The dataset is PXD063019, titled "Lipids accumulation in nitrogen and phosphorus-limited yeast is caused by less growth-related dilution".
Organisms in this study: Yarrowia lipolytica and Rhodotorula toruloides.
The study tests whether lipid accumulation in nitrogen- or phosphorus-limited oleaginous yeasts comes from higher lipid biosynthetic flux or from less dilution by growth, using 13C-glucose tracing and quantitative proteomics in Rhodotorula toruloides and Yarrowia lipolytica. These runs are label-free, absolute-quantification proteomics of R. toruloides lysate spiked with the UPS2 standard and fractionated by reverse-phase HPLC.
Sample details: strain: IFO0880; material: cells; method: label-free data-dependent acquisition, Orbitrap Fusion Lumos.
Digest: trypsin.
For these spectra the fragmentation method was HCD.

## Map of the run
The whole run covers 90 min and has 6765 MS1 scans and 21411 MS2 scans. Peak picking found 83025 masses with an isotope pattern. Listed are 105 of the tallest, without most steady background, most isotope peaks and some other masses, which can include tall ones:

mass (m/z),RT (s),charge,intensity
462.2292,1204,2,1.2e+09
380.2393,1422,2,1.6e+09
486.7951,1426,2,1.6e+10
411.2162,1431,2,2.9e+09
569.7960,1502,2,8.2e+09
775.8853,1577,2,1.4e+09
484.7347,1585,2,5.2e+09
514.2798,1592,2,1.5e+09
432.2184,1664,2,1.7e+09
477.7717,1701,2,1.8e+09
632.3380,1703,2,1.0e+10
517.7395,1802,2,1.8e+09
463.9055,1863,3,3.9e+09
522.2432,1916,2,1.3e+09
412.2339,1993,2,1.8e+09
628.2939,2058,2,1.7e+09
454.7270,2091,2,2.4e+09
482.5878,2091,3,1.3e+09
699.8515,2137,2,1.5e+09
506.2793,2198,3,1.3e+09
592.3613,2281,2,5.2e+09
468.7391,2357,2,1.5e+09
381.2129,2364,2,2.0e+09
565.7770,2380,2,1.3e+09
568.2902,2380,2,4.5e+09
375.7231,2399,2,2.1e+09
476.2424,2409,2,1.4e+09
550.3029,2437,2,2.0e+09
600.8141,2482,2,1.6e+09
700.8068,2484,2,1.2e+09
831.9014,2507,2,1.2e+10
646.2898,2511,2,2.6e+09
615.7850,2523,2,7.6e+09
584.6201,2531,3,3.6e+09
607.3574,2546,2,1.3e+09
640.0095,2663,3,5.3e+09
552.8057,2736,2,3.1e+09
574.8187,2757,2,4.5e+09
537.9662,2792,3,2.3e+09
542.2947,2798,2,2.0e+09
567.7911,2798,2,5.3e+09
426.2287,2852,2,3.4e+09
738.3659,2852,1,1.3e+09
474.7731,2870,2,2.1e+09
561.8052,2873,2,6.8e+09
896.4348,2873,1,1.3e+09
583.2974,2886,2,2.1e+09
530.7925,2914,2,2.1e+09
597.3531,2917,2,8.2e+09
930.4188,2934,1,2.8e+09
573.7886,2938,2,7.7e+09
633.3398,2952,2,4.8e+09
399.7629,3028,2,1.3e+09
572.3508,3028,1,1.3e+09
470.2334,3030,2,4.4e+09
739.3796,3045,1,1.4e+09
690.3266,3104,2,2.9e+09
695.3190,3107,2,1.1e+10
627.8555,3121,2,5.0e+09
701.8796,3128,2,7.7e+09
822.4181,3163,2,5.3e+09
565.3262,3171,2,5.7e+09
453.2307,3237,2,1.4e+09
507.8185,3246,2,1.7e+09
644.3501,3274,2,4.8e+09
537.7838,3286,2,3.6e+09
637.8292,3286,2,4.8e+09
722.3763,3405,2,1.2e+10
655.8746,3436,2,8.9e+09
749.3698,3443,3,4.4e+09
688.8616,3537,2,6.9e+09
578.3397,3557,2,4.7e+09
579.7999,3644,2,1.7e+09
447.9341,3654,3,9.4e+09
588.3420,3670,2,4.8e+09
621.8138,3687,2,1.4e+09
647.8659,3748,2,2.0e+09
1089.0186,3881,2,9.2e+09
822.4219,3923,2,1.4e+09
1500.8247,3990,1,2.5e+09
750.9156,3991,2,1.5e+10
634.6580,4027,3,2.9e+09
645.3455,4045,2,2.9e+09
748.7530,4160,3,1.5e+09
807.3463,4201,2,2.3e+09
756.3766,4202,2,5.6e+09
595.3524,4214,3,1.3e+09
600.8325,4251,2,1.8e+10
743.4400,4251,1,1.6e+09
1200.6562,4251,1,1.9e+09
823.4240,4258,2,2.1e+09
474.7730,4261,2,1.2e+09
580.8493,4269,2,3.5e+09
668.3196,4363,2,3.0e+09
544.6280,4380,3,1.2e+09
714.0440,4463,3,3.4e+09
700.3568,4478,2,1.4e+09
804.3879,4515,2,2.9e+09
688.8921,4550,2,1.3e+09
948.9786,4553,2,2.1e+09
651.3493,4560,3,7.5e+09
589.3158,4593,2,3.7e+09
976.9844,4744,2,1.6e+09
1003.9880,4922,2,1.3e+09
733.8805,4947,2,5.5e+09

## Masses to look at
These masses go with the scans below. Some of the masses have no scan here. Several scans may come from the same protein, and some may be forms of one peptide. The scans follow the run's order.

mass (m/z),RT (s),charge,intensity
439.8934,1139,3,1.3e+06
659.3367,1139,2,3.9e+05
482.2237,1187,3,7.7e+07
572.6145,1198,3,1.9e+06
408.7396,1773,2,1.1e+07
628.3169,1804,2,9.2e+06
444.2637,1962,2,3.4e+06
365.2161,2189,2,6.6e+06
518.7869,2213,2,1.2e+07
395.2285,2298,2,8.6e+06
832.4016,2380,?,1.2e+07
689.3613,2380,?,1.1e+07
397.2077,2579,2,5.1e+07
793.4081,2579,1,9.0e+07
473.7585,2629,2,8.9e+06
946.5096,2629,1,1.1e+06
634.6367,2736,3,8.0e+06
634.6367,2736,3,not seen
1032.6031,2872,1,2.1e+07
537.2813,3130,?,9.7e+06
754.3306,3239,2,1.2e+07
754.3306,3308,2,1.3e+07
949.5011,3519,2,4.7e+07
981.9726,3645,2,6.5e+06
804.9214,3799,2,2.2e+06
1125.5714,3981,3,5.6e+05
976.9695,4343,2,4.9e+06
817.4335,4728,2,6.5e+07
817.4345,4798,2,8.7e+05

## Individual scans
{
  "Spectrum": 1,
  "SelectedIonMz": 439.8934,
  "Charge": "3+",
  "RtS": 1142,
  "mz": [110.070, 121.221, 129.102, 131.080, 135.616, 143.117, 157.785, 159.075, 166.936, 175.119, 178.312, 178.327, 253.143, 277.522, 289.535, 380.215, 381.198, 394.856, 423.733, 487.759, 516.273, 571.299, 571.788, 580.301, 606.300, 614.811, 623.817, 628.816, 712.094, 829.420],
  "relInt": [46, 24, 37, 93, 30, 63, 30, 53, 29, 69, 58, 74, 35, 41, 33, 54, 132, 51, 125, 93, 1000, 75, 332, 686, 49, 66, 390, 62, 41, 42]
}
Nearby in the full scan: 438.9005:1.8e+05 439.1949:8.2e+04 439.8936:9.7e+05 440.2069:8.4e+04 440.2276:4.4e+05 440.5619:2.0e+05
Fragment assignments:
y9^2	516.273
y10^2	580.301
y11^2	623.817
y10-17^2	571.788
y7^2	423.733
a2	131.080
y8^2	487.759
y10-18^2	571.299
y1	175.119
y11-18^2	614.811
y6^2	380.215
b2	159.075
y7-17	829.420
Candidates:
1. ASQGQSSRPPFR, 0.99
From: Uncharacterized protein (FGENESH: predicted gene_16.8, A0A0K3CUZ3)

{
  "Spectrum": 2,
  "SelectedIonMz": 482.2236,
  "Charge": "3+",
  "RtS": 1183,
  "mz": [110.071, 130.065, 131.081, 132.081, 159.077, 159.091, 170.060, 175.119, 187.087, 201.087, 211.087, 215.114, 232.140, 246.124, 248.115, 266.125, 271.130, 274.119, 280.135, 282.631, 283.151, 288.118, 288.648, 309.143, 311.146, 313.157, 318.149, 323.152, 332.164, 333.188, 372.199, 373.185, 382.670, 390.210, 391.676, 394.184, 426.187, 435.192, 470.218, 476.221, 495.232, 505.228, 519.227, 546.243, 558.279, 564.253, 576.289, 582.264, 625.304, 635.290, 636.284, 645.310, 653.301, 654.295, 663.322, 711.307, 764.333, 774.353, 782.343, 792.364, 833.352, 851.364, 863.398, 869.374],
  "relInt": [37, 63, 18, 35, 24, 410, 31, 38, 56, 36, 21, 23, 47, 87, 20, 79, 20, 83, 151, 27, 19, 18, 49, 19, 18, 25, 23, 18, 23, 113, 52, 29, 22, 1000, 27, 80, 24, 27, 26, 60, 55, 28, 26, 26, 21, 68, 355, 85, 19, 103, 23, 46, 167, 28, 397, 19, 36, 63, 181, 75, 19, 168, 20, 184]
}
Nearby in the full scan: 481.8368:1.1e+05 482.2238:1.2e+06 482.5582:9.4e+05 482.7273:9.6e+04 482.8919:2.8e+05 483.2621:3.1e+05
Fragment assignments: no ion series assigned
Candidates: no confident match

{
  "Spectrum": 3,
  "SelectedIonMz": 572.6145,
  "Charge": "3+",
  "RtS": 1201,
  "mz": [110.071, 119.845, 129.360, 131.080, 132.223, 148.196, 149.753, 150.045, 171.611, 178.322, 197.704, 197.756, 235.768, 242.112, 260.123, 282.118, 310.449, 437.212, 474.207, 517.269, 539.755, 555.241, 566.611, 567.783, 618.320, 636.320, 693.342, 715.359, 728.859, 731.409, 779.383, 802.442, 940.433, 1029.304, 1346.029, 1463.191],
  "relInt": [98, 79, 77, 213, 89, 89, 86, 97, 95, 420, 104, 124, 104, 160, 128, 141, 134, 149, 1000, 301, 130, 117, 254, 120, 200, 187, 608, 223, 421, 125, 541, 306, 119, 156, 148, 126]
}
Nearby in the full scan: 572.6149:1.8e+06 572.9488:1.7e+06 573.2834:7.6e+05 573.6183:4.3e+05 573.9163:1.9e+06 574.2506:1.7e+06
Fragment assignments:
y14^2	693.342
y16^2	779.383
y15^2	728.859
y8	802.442
y5	517.269
precursor-18^3	566.611
a2	131.080
y6	618.320
y13^2	636.320
b3-18	242.112
b3	260.123
y7	731.409
imm H	110.071
Candidates:
1. SATANSSSAHAITPSASR, 0.90
From: choline-phosphate cytidylyltransferase (FGENESH: predicted gene_13.90, A0A0K3CL76)

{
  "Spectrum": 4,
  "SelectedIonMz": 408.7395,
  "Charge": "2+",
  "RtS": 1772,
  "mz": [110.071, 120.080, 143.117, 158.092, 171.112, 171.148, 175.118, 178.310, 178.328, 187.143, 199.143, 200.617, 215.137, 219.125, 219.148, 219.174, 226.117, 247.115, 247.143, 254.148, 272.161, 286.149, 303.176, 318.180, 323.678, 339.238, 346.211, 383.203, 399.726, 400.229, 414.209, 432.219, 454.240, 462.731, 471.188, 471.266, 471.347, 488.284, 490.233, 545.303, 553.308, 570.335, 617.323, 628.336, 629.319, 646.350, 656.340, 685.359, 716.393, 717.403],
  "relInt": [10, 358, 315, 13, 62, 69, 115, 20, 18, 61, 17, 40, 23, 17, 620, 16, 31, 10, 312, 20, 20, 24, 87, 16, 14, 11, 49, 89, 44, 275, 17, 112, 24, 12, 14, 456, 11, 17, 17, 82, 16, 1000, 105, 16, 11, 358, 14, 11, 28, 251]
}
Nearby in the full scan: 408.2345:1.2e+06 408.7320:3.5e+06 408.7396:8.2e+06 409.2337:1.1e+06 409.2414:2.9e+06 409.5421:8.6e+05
Fragment assignments:
y5	570.335
a2	219.148
y4	471.266
imm F	120.080
internal VA-28	143.117
b2	247.143
y3	400.229
y6	717.403
y1	175.118
y3-17	383.203
y2	303.176
internal VA	171.112
b3	346.211
internal PQ	226.117
y4-17	454.240
y2-17	286.149
internal FVA	318.180
y5-17	553.308
y1-17	158.092
Candidates:
1. VFVAPQR, 0.99
From: Mitochondrial protein Pet127-domain containing protein (FGENESH: predicted gene_5.397, A0A0K3CIE5)

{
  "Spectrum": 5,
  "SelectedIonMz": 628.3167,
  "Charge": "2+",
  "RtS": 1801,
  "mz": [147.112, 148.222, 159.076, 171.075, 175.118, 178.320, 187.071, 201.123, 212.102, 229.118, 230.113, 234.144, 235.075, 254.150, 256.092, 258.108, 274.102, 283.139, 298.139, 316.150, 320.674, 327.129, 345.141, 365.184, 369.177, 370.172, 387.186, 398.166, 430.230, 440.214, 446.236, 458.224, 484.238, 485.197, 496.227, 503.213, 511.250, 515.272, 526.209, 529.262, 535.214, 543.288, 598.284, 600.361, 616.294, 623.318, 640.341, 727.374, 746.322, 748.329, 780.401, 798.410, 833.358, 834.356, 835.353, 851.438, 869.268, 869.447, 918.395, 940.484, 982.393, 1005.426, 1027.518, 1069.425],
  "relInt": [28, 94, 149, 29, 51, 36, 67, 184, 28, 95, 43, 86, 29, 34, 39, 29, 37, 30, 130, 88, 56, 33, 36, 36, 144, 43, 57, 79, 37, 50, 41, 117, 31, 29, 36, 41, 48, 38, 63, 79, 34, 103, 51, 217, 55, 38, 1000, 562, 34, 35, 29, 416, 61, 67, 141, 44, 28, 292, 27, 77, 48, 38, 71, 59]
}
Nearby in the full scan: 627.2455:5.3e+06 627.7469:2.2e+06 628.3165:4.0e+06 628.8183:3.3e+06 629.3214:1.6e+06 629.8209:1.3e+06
Fragment assignments:
y6	640.341
y7	727.374
y8	798.410
y9	869.447
a2	201.123
internal SA	159.076
b4-18	369.177
b3-18	298.139
b5	458.224
y5	543.288
b2	229.118
b3	316.150
b6	529.262
y10	940.484
y11	1027.518
b4	387.186
y6^2	320.674
b7	616.294
b7-18	598.284
y1	175.118
b5-18	440.214
b6-18	511.250
y9-18	851.438
internal SAA	230.113
y4	446.236
y6-17	623.318
a5	430.230
y8-18	780.401
internal SAA-18	212.102
Candidates:
1. DLSAAASPPPSSR, 0.99
From: SNF5 / SMARCB1 / INI1-domain containing protein (FGENESH: predicted gene_9.289, A0A0K3CK67)
Probably co-isolated: DASM(ox)SSYMMSK, 2+, precursor 627.25. Ions: y1 147.112, b2 187.071, y2 234.144, b3 274.102, y3 365.184, y4 496.227, y6 746.322, y7 833.358

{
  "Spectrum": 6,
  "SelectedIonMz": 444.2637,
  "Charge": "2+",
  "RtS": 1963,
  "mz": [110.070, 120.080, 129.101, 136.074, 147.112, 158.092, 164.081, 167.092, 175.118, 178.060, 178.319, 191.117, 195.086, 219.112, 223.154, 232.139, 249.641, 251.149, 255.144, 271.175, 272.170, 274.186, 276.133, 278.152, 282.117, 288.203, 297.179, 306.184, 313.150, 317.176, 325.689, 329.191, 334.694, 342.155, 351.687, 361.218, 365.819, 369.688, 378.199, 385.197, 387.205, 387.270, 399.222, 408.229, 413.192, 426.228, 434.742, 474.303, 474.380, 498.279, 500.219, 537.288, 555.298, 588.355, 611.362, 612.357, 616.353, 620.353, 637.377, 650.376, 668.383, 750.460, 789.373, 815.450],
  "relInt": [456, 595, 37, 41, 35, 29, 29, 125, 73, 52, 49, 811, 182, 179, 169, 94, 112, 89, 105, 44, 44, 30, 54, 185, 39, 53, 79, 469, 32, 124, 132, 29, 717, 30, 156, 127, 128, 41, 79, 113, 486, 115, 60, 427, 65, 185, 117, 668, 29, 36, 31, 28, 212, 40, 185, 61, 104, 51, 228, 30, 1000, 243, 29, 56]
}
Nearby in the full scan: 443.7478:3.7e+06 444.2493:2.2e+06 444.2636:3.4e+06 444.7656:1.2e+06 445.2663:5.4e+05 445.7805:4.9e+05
Fragment assignments:
imm H	110.070
y6	750.460
y5	637.377
a2	223.154
y2-17	255.144
b5	616.353
b2	251.149
y1	175.118
y5-17	620.353
y2	272.170
a5	588.355
y1-17	158.092
Candidates:
1. HIH(ox)LVPR, 0.35
From: BY PROTMAP: gi|472583692|gb|EMS21316.1| bis(5'-nucleosyl)-tetraphosphatase [Rhodosporidium toruloides NP11] gi|647403264|emb|CDR49406.1| RHTO0S26e01068g1_1 [Rhodosporidium toruloides] (FGENESH: predicted gene_4.170, A0A0K3CCA1), if the peptide is right

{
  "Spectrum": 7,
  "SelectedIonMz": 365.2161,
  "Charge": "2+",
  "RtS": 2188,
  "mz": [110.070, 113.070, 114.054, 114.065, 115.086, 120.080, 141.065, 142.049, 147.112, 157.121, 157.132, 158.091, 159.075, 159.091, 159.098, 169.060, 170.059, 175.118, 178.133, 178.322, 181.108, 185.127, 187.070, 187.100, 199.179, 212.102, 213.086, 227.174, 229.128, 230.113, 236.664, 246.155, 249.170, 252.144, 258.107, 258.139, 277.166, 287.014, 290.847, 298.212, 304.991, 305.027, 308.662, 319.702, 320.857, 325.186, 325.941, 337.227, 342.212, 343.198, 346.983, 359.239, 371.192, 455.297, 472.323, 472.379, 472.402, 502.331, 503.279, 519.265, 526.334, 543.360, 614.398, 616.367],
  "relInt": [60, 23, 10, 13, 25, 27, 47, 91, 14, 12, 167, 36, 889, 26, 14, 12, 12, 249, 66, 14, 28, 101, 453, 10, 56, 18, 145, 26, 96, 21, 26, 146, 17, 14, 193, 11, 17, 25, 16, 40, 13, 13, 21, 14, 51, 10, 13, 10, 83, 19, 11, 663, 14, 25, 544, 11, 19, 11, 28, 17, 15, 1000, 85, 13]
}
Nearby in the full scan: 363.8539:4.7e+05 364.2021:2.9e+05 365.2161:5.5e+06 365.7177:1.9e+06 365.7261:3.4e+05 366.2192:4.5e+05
Fragment assignments:
y5	543.360
a2	159.075
y3	359.239
y4	472.323
b2	187.070
y1	175.118
b3	258.107
internal AI-28	157.132
y2	246.155
internal AI	185.127
y2-17	229.128
y6	614.398
y3-17	342.212
internal IL-28	199.179
internal AIL	298.212
y1-17	158.091
internal IL	227.174
y4^2	236.664
y4-17	455.297
a3	230.113
a4	343.198
y5-17	526.334
b4	371.192
b2-18	169.060
Candidates:
1. DAAILAR, 0.70

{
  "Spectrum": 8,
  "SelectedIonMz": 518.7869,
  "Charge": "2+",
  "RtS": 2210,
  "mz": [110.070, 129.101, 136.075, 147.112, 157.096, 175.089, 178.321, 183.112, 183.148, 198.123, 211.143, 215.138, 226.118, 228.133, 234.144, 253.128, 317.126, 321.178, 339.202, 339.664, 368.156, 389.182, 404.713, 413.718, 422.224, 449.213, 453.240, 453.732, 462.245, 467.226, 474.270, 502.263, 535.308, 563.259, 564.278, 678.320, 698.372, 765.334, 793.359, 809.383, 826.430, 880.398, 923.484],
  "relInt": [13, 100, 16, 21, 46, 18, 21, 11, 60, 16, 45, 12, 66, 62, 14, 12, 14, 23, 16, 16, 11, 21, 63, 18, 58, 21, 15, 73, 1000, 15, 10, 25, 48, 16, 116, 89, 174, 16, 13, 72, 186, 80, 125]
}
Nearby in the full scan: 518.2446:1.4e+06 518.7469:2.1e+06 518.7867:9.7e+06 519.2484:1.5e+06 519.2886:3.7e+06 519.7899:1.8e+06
Fragment assignments:
y8^2	462.245
y7	826.430
y6	698.372
y8	923.484
y1-18	129.101
y8-17^2	453.732
internal PQ	226.118
y7-18^2	404.713
a2	183.148
y4	422.224
y5	535.308
b2	211.143
b4	502.263
y3	321.178
internal PQY	389.182
y1	147.112
y7^2	413.718
b3	339.202
imm Y	136.075
internal PQ-28	198.123
y8-18^2	453.240
y2	234.144
internal IT	215.138
a4	474.270
Candidates:
1. LPQYITSSK, 0.99
From: Mitochondrial protein Pet127-domain containing protein (FGENESH: predicted gene_5.397, A0A0K3CIE5)

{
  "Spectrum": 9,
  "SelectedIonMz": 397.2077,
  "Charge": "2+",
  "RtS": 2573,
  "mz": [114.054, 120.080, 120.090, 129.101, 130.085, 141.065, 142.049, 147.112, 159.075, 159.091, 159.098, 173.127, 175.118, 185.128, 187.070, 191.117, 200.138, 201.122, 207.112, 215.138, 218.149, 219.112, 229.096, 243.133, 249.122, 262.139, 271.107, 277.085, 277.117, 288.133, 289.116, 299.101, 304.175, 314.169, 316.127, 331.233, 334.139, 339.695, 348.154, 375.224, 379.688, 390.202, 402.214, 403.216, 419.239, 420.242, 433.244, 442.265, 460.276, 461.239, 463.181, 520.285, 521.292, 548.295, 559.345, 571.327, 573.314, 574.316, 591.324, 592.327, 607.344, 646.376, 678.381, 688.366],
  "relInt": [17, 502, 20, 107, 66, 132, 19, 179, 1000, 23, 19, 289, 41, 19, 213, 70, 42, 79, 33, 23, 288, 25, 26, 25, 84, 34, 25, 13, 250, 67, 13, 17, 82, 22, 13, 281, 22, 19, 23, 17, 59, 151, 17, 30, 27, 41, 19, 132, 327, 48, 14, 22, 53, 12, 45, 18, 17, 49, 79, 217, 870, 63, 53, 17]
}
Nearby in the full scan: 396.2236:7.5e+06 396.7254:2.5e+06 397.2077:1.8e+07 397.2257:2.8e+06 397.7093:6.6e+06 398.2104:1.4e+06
Fragment assignments:
a2	159.075
y5	607.344
imm F	120.080
y4	460.276
y2	218.149
y3	331.233
internal FE	277.117
b2	187.070
y1	147.112
internal FEL	390.202
y4-18	442.265
y1-18	129.101
internal FE-28	249.122
y5^2	304.175
y2-17	201.122
internal AF-28	191.117
y1-17	130.085
y6	678.381
internal AFEL	461.239
y2-18	200.138
internal AF	219.112
internal EL	243.133
internal AFE	348.154
internal EL-28	215.138
b3	334.139
internal ELA	314.169
internal LA	185.128
y6^2	339.695
b4	463.181
b3-18	316.127
Candidates:
1. DAFELAK, 0.99
From: 26S proteasome regulatory subunit 6A (RHTO0S_34e00474g, A0A061BK70)

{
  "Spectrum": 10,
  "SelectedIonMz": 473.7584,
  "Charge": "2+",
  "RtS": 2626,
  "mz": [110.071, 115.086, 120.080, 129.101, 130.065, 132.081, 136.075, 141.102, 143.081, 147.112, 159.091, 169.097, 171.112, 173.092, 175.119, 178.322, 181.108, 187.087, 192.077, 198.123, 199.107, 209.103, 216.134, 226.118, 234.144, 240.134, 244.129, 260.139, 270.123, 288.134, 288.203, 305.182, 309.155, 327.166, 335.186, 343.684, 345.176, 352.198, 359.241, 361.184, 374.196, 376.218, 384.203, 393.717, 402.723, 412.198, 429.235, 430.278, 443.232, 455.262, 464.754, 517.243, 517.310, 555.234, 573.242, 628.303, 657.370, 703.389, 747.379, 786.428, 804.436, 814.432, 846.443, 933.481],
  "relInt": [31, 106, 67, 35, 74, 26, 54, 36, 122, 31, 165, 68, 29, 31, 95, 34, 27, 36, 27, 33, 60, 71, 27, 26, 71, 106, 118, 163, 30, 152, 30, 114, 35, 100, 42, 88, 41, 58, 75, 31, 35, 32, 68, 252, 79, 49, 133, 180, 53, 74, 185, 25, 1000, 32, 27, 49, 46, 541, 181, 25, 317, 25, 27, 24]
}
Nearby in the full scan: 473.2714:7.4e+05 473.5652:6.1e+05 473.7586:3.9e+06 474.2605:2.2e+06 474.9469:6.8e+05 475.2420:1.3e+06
Fragment assignments:
y5	517.310
y6	703.389
y7	804.436
y7-18^2	393.717
precursor-18^2	464.754
y4	430.278
imm W	159.091
internal TW-28	260.139
internal TW	288.134
y8-18^2	429.235
b2	143.081
b3	244.129
a2	115.086
y1	175.119
y6-17^2	343.684
y7^2	402.723
y3	359.241
y6^2	352.198
b4-18	412.198
internal AT	173.092
y2	288.203
internal TW-18	270.123
a3	216.134
b3-18	226.118
y7-18	786.428
b5	517.243
Candidates:
1. AATWSAALR, 0.99
From: G-patch domain-containing protein (FGENESH: predicted gene_1.672, A0A0K3CCE3)

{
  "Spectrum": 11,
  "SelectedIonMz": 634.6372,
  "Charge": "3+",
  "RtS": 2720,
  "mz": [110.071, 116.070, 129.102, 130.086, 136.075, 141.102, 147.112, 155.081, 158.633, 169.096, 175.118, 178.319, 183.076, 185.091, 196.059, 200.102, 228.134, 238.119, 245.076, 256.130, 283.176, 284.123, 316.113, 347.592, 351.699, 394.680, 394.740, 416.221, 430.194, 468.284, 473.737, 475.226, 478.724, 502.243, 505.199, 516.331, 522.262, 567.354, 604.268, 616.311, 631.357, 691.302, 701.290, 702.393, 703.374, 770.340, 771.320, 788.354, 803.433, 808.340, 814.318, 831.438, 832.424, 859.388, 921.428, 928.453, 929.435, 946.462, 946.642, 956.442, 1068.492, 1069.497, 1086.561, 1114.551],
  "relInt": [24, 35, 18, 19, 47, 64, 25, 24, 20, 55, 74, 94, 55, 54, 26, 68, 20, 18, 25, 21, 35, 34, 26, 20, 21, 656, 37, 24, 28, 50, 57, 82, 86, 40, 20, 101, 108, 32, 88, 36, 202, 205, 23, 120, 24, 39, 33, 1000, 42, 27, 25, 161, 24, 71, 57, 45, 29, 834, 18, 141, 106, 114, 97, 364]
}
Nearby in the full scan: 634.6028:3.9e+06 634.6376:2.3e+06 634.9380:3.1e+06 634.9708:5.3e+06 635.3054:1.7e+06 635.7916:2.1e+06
Fragment assignments:
y7	788.354
b8	946.462
y7^2	394.680
b10	1114.551
y6	691.302
b5	631.357
b7	831.438
y9	956.442
b6	702.393
b9^2	522.262
b4	516.331
a10	1086.561
y5	604.268
y9^2	478.724
y4	475.226
y1	175.118
y8	859.388
internal PA-28	141.102
b8^2	473.737
internal PA	169.096
internal PS	185.091
b8-18	928.453
y7-18	770.340
internal DPA	284.123
y7-17	771.320
b8-17	929.435
y8^2	430.194
internal DAE	316.113
internal ED	245.076
b7^2	416.221
internal APS	256.130
b6^2	351.699
y4^2	238.119
Candidates:
1. RFLVDAEDPAPSEANDR, 0.99
From: Mitochondrial protein Pet127-domain containing protein (FGENESH: predicted gene_5.397, A0A0K3CIE5)

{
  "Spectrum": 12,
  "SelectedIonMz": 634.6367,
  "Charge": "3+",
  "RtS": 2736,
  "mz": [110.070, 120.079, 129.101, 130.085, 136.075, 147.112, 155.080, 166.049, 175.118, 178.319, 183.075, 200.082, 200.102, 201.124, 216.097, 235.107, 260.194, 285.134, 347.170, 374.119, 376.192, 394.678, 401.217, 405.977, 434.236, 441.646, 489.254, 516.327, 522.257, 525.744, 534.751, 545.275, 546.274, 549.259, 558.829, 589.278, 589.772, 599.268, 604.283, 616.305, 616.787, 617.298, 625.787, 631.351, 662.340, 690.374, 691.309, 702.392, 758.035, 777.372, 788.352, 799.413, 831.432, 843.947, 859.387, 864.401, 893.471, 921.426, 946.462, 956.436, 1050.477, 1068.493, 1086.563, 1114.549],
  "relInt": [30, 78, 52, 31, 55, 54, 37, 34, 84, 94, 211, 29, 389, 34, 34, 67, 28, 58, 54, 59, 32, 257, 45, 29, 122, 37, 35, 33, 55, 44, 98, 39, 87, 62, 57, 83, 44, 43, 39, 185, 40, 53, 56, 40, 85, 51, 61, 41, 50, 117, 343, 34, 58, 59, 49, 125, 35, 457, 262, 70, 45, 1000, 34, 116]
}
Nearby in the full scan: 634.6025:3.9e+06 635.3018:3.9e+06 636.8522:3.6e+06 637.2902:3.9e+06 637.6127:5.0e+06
Same precursor as scan 11 and at about the same time. Recurring here: that scan's b8, b9^2, b10, y1, y7, y7^2, y8 and y9.
Fragment assignments:
y7	788.352
b8	946.462
y7^2	394.678
b16^2	864.401
b10	1114.549
y1	175.118
imm F	120.079
y9	956.436
b10-17^2	549.259
b7	831.432
b9^2	522.257
y8	859.387
b6	702.392
b5	631.351
b4	516.327
Candidates:
1. RFLVDAEDPAPSEANDR, 0.99
From: Mitochondrial protein Pet127-domain containing protein (FGENESH: predicted gene_5.397, A0A0K3CIE5)

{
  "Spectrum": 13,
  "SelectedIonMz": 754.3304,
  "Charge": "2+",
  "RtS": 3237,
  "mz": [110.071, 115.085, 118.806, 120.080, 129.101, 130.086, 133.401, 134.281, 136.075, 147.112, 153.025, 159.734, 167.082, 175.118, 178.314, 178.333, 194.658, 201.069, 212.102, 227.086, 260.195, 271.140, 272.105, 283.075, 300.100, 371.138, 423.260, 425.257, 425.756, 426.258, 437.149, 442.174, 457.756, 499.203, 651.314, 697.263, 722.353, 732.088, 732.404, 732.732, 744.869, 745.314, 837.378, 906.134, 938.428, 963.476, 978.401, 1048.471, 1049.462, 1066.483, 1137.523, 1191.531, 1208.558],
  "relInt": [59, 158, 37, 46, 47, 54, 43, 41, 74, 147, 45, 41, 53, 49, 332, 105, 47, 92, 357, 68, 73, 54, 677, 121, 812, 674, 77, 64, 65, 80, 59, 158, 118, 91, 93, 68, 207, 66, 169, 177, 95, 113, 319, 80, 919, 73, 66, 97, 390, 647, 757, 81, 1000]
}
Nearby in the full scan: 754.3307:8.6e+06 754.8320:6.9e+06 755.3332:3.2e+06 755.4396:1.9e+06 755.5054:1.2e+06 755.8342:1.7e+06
Fragment assignments:
y10	1208.558
y7	938.428
b2	300.100
y9	1137.523
a2	272.105
b3	371.138
y8	1066.483
y8-17	1049.462
y6	837.378
y5	722.353
b4	442.174
y1	147.112
y8-18	1048.471
y4	651.314
y10-17	1191.531
y3	423.260
imm Y	136.075
y2	260.195
y1-17	130.086
internal AAQ	271.140
y1-18	129.101
Candidates:
1. AC(nem)AAQTDAC(nem)YLK, 0.99
From: 26S proteasome regulatory subunit 6A (RHTO0S_34e00474g, A0A061BK70)

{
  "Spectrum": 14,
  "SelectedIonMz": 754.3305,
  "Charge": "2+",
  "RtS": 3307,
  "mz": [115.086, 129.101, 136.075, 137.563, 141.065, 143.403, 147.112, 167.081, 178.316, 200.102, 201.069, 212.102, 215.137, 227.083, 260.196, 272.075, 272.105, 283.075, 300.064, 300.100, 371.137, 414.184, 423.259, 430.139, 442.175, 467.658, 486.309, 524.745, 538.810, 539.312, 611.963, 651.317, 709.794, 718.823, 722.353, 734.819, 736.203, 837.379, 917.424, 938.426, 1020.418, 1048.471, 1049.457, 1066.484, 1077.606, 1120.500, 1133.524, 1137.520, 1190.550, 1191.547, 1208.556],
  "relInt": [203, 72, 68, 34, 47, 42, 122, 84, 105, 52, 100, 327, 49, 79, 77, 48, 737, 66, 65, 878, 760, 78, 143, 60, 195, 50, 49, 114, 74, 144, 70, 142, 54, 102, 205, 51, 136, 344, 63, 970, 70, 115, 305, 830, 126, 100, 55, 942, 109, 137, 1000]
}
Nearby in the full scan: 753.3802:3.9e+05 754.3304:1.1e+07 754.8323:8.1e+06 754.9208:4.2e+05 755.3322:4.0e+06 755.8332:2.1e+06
The same precursor as scan 13. Shared peaks include scan 13's y3, y4, y5, y6, y7, y8, y9 and y10.
Fragment assignments:
y10	1208.556
y7	938.426
y9	1137.520
b2	300.100
y8	1066.484
b3	371.137
a2	272.105
y6	837.379
y8-17	1049.457
y5	722.353
b4	442.175
y3	423.259
y4	651.317
y10-18 M+1	1191.547
y1	147.112
y8-18	1048.471
y8-18^2	524.745
y10-18	1190.550
y9-17	1120.500
y2	260.196
y1-18	129.101
imm Y	136.075
internal AQ	200.102
Candidates:
1. AC(nem)AAQTDAC(nem)YLK, 0.99
From: 26S proteasome regulatory subunit 6A (RHTO0S_34e00474g, A0A061BK70)

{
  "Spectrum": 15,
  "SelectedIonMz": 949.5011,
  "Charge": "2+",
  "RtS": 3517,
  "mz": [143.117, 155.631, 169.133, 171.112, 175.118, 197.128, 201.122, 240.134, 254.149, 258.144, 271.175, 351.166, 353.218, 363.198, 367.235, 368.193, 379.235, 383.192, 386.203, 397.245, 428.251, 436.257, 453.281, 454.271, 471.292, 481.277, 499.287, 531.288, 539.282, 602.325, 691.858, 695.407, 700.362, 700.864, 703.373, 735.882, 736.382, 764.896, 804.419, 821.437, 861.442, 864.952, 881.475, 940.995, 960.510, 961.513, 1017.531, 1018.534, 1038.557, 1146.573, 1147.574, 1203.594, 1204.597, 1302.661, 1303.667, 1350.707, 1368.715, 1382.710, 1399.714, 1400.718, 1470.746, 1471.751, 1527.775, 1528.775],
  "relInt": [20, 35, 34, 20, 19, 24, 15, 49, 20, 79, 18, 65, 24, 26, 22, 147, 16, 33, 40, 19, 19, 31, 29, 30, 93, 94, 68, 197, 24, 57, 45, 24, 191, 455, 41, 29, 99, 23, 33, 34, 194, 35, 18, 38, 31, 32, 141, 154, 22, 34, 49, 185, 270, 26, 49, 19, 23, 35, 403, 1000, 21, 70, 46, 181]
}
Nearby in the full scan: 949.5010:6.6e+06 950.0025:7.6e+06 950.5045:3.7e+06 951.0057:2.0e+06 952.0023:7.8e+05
Fragment assignments:
y15	1399.714
y13 M+1	1204.597
y5	531.288
y9	861.442
y15^2	700.362
y13	1203.594
y11 M+1	1018.534
y11	1017.531
b6-18	481.277
a6	471.292
b3	258.144
b6	499.287
y6	602.325
b3-18	240.134
y17	1527.775
y7	703.373
precursor-17^2	940.995
y12	1146.573
internal PV-28	169.133
internal PVGE	383.192
y8	804.419
y10 M+1	961.513
y10	960.510
y16^2	735.882
y3	363.198
y14	1302.661
b8	695.407
internal PV	197.128
internal PVGEGV	539.282
b4-18	353.218
y16	1470.746
a2	143.117
internal PVG	254.149
b2	171.112
b5	428.251
y1	175.118
b10	881.475
internal LS	201.122
Candidates:
1. GLSLGAPVGEGVGTTAPASTR, 0.99
From: choline-phosphate cytidylyltransferase (FGENESH: predicted gene_13.90, A0A0K3CL76)

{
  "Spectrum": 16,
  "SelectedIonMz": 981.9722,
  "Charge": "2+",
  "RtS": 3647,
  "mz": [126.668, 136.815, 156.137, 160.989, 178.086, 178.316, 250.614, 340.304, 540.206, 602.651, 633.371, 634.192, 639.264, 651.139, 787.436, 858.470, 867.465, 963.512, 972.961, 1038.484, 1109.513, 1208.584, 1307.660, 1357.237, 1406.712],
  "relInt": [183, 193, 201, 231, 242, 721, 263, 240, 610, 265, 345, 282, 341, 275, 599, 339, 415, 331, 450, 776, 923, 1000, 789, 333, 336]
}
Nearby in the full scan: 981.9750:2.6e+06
Fragment assignments:
y12	1208.584
y11	1109.513
y13	1307.660
y10	1038.484
b6-17	540.206
precursor-18^2	972.961
b7-17	639.264
y14	1406.712
Candidates:
1. QNGGEAVVVAGDVTADDFAK, 0.90
From: 3-oxoacyl-[acyl-carrier-protein] reductase (AAT19DRAFT_10551, A0A2S9ZZ46)

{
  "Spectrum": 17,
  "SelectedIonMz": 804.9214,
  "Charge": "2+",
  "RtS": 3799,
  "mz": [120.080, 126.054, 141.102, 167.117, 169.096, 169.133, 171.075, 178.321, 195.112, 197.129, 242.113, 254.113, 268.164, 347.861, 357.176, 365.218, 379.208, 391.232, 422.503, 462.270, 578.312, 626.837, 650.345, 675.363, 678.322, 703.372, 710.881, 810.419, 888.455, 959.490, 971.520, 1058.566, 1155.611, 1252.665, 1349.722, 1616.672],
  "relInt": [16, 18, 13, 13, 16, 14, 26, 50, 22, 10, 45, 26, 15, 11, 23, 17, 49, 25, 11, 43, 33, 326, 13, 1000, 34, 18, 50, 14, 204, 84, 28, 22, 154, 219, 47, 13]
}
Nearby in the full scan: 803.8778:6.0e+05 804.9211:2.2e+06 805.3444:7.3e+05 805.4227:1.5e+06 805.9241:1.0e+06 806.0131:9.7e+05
Fragment assignments:
y13^2	675.363
y12^2	626.837
y12	1252.665
y8	888.455
y11	1155.611
y9	959.490
y14^2	710.881
y3	379.208
y13	1349.722
b3-18	242.113
internal PPPVA	462.270
y6	678.322
y11^2	578.312
b2-18	171.075
internal PPPV	391.232
b4	357.176
internal PP	195.112
y10	1058.566
b8-18	703.372
internal PPVA	365.218
imm F	120.080
internal AP	169.096
internal PVA	268.164
internal PV-28	169.133
internal AP-28	141.102
b7	650.345
internal PP-28	167.117
internal PV	197.129
Candidates:
1. STAPPPVAPLPSDFGR, 0.99
From: BY PROTMAP: gi|472588551|gb|EMS26023.1| Zn(2)-C6 transcription factor [Rhodosporidium toruloides NP11] gi|647396340|emb|CDR38431.1| RHTO0S03e09450g1_1 [Rhodosporidium toruloides] (FGENESH: predicted gene_1.482, A0A0K3CBV3)

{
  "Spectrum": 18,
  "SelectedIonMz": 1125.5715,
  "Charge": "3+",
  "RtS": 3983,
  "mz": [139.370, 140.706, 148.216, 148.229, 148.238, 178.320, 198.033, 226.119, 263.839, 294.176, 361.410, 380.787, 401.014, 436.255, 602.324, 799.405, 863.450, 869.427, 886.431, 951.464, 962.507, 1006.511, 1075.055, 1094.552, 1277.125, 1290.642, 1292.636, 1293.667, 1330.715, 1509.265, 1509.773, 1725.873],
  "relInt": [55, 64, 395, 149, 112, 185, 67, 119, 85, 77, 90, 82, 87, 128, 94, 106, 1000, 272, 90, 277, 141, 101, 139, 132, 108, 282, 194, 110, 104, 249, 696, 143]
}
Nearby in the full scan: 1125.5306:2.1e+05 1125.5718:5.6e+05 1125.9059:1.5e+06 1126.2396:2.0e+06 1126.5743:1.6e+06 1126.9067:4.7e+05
Fragment assignments:
y17^2	863.450
y31^2 M+1	1509.773
y12	1290.642
y9	951.464
y31^2	1509.265
y17	1725.873
y19^2	962.507
y21^2	1075.055
internal PPVAA	436.255
internal PQ	226.119
y6	602.324
y2	294.176
Candidates:
1. SAAGAPPLASSSSAAPQPTPPVAAPEIPHDGGPPFK, 0.60
From: SNF5 / SMARCB1 / INI1-domain containing protein (FGENESH: predicted gene_9.289, A0A0K3CK67), if the peptide is right

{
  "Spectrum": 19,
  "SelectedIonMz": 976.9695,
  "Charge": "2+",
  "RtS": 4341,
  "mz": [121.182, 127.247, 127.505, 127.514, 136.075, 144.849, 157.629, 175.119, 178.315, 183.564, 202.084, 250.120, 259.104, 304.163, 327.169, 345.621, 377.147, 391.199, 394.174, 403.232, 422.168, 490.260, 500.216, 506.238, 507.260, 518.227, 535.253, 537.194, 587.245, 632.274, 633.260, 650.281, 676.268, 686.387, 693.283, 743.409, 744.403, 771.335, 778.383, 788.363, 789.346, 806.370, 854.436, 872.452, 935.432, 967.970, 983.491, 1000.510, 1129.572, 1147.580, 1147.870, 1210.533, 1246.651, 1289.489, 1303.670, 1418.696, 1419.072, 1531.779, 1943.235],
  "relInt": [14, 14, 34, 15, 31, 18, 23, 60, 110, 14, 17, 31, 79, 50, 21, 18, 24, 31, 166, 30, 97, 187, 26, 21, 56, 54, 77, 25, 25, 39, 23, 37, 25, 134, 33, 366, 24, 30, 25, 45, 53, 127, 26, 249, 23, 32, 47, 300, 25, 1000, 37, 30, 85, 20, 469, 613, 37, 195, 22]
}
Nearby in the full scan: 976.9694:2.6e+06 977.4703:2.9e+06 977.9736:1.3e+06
Fragment assignments:
y10	1147.580
y13	1418.696
y12	1303.670
y7	743.409
y9	1000.510
y8	872.452
y14	1531.779
y4	490.260
a4	394.174
y6	686.387
b8	806.370
b4	422.168
y11	1246.651
b3	259.104
b5	535.253
y1	175.119
a5	507.260
b5-17	518.227
b8-17	789.346
y2	304.163
y9-17	983.491
b8-18	788.363
b6-18	632.274
b6	650.281
precursor-18^2	967.970
internal NYL	391.199
imm Y	136.075
b11	1210.533
y3	403.232
y8-18	854.436
y10-18	1129.572
b6-17	633.260
b9-18	935.432
internal SN	202.084
Candidates:
1. GSNYLDGVFQEGPVSVER, 0.99
From: Mitochondrial protein Pet127-domain containing protein (FGENESH: predicted gene_5.397, A0A0K3CIE5)

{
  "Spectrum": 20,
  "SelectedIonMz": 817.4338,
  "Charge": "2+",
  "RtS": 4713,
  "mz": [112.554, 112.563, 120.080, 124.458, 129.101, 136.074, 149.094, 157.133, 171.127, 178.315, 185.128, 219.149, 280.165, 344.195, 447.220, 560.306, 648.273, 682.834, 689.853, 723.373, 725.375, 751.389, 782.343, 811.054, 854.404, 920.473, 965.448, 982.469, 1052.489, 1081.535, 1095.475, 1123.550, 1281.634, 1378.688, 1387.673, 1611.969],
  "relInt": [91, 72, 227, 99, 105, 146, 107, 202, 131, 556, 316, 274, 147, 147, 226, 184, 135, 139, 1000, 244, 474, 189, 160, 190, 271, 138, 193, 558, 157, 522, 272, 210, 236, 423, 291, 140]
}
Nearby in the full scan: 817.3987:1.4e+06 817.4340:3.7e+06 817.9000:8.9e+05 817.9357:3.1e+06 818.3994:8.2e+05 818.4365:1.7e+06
Fragment assignments:
y13^2	689.853
y9	982.469
y10	1081.535
y14^2	725.375
y13	1378.688
b2	185.128
y8	854.404
y7	723.373
y12	1281.634
y5	447.220
a2	157.133
y9-17	965.448
y6	560.306
imm Y	136.074
y1-18	129.101
Candidates:
1. LAAPSLVQMYIGDGAK, 0.99
From: 26S proteasome regulatory subunit 6A (RHTO0S_34e00474g, A0A061BK70)

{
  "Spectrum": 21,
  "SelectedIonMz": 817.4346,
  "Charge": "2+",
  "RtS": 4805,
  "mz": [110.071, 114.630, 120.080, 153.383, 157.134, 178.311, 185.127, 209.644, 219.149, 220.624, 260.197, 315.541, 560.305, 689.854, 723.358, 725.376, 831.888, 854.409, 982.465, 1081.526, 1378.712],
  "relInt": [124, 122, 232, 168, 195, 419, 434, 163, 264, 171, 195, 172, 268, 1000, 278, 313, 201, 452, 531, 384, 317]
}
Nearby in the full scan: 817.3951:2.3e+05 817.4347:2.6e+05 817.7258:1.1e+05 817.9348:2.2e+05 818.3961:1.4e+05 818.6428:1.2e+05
Same precursor as scan 20, but 2 min later. The peaks in common include scan 20's y6, y7, y8, y9, y10, y13, y13^2 and y14^2.
Fragment assignments:
y13^2	689.854
y9	982.465
y8	854.409
b2	185.127
y10	1081.526
y13	1378.712
y14^2	725.376
y7	723.358
y6	560.305
a2	157.134
Candidates:
1. LAAPSLVQMYIGDGAK, 0.90
From: 26S proteasome regulatory subunit 6A (RHTO0S_34e00474g, A0A061BK70)

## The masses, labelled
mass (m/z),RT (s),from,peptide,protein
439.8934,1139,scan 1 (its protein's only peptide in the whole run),ASQGQSSRPPFR,Uncharacterized protein (A0A0K3CUZ3) (rests on one peptide)
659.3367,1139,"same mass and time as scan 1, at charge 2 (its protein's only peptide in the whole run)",ASQGQSSRPPFR,Uncharacterized protein (A0A0K3CUZ3) (rests on one peptide)
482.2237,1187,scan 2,unknown,-
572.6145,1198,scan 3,SATANSSSAHAITPSASR,choline-phosphate cytidylyltransferase (A0A0K3CL76)
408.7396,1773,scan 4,VFVAPQR,Mitochondrial protein Pet127-domain containing protein (A0A0K3CIE5)
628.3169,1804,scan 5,DLSAAASPPPSSR,SNF5 / SMARCB1 / INI1-domain containing protein (A0A0K3CK67)
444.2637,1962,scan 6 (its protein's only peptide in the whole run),HIH(ox)LVPR (only a guess),"BY PROTMAP: gi|472583692|gb|EMS21316.1| bis(5'-nucleosyl)-tetraphosphatase [Rhodosporidium toruloides NP11] gi|647403264|emb|CDR49406.1| RHTO0S26e01068g1_1 [Rhodosporidium toruloides] (A0A0K3CCA1), if the peptide is right (rests on one peptide)"
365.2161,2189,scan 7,DAAILAR (uncertain),-
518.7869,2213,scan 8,LPQYITSSK,Mitochondrial protein Pet127-domain containing protein (A0A0K3CIE5)
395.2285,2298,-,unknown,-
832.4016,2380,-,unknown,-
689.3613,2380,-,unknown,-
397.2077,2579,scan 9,DAFELAK,26S proteasome regulatory subunit 6A (A0A061BK70)
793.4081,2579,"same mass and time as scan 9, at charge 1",DAFELAK,26S proteasome regulatory subunit 6A (A0A061BK70)
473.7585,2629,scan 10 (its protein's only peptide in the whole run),AATWSAALR,G-patch domain-containing protein (A0A0K3CCE3) (rests on one peptide)
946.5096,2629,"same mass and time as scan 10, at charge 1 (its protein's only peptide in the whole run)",AATWSAALR,G-patch domain-containing protein (A0A0K3CCE3) (rests on one peptide)
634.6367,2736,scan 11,RFLVDAEDPAPSEANDR,Mitochondrial protein Pet127-domain containing protein (A0A0K3CIE5)
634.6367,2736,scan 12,RFLVDAEDPAPSEANDR,Mitochondrial protein Pet127-domain containing protein (A0A0K3CIE5)
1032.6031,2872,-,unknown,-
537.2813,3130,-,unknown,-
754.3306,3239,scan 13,AC(nem)AAQTDAC(nem)YLK,26S proteasome regulatory subunit 6A (A0A061BK70)
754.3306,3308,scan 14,AC(nem)AAQTDAC(nem)YLK,26S proteasome regulatory subunit 6A (A0A061BK70)
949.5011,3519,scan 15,GLSLGAPVGEGVGTTAPASTR,choline-phosphate cytidylyltransferase (A0A0K3CL76)
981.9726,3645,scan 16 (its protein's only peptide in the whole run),QNGGEAVVVAGDVTADDFAK,3-oxoacyl-[acyl-carrier-protein] reductase (A0A2S9ZZ46) (rests on one peptide)
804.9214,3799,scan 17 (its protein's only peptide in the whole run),STAPPPVAPLPSDFGR,BY PROTMAP: gi|472588551|gb|EMS26023.1| Zn(2)-C6 transcription factor [Rhodosporidium toruloides NP11] gi|647396340|emb|CDR38431.1| RHTO0S03e09450g1_1 [Rhodosporidium toruloides] (A0A0K3CBV3) (rests on one peptide)
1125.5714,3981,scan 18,SAAGAPPLASSSSAAPQPTPPVAAPEIPHDGGPPFK (uncertain),"SNF5 / SMARCB1 / INI1-domain containing protein (A0A0K3CK67), if the peptide is right"
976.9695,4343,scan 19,GSNYLDGVFQEGPVSVER,Mitochondrial protein Pet127-domain containing protein (A0A0K3CIE5)
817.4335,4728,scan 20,LAAPSLVQMYIGDGAK,26S proteasome regulatory subunit 6A (A0A061BK70)
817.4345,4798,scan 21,LAAPSLVQMYIGDGAK,26S proteasome regulatory subunit 6A (A0A061BK70)

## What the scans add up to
- Scans 3 and 15: 2 peptides of choline-phosphate cytidylyltransferase (FGENESH: predicted gene_13.90, A0A0K3CL76). These scans cover residues 70-90 and 112-129 of its 419 residues.
- Scans 4, 8, 11, 12 and 19: 4 peptides of Mitochondrial protein Pet127-domain containing protein (FGENESH: predicted gene_5.397, A0A0K3CIE5). These scans cover residues 499-507, 618-634, 799-805 and 847-864 of its 1017 residues.
- Scans 9, 13, 14, 20 and 21: 3 peptides of 26S proteasome regulatory subunit 6A (RHTO0S_34e00474g, A0A061BK70). These scans cover residues 262-289 and 293-299 of its 462 residues.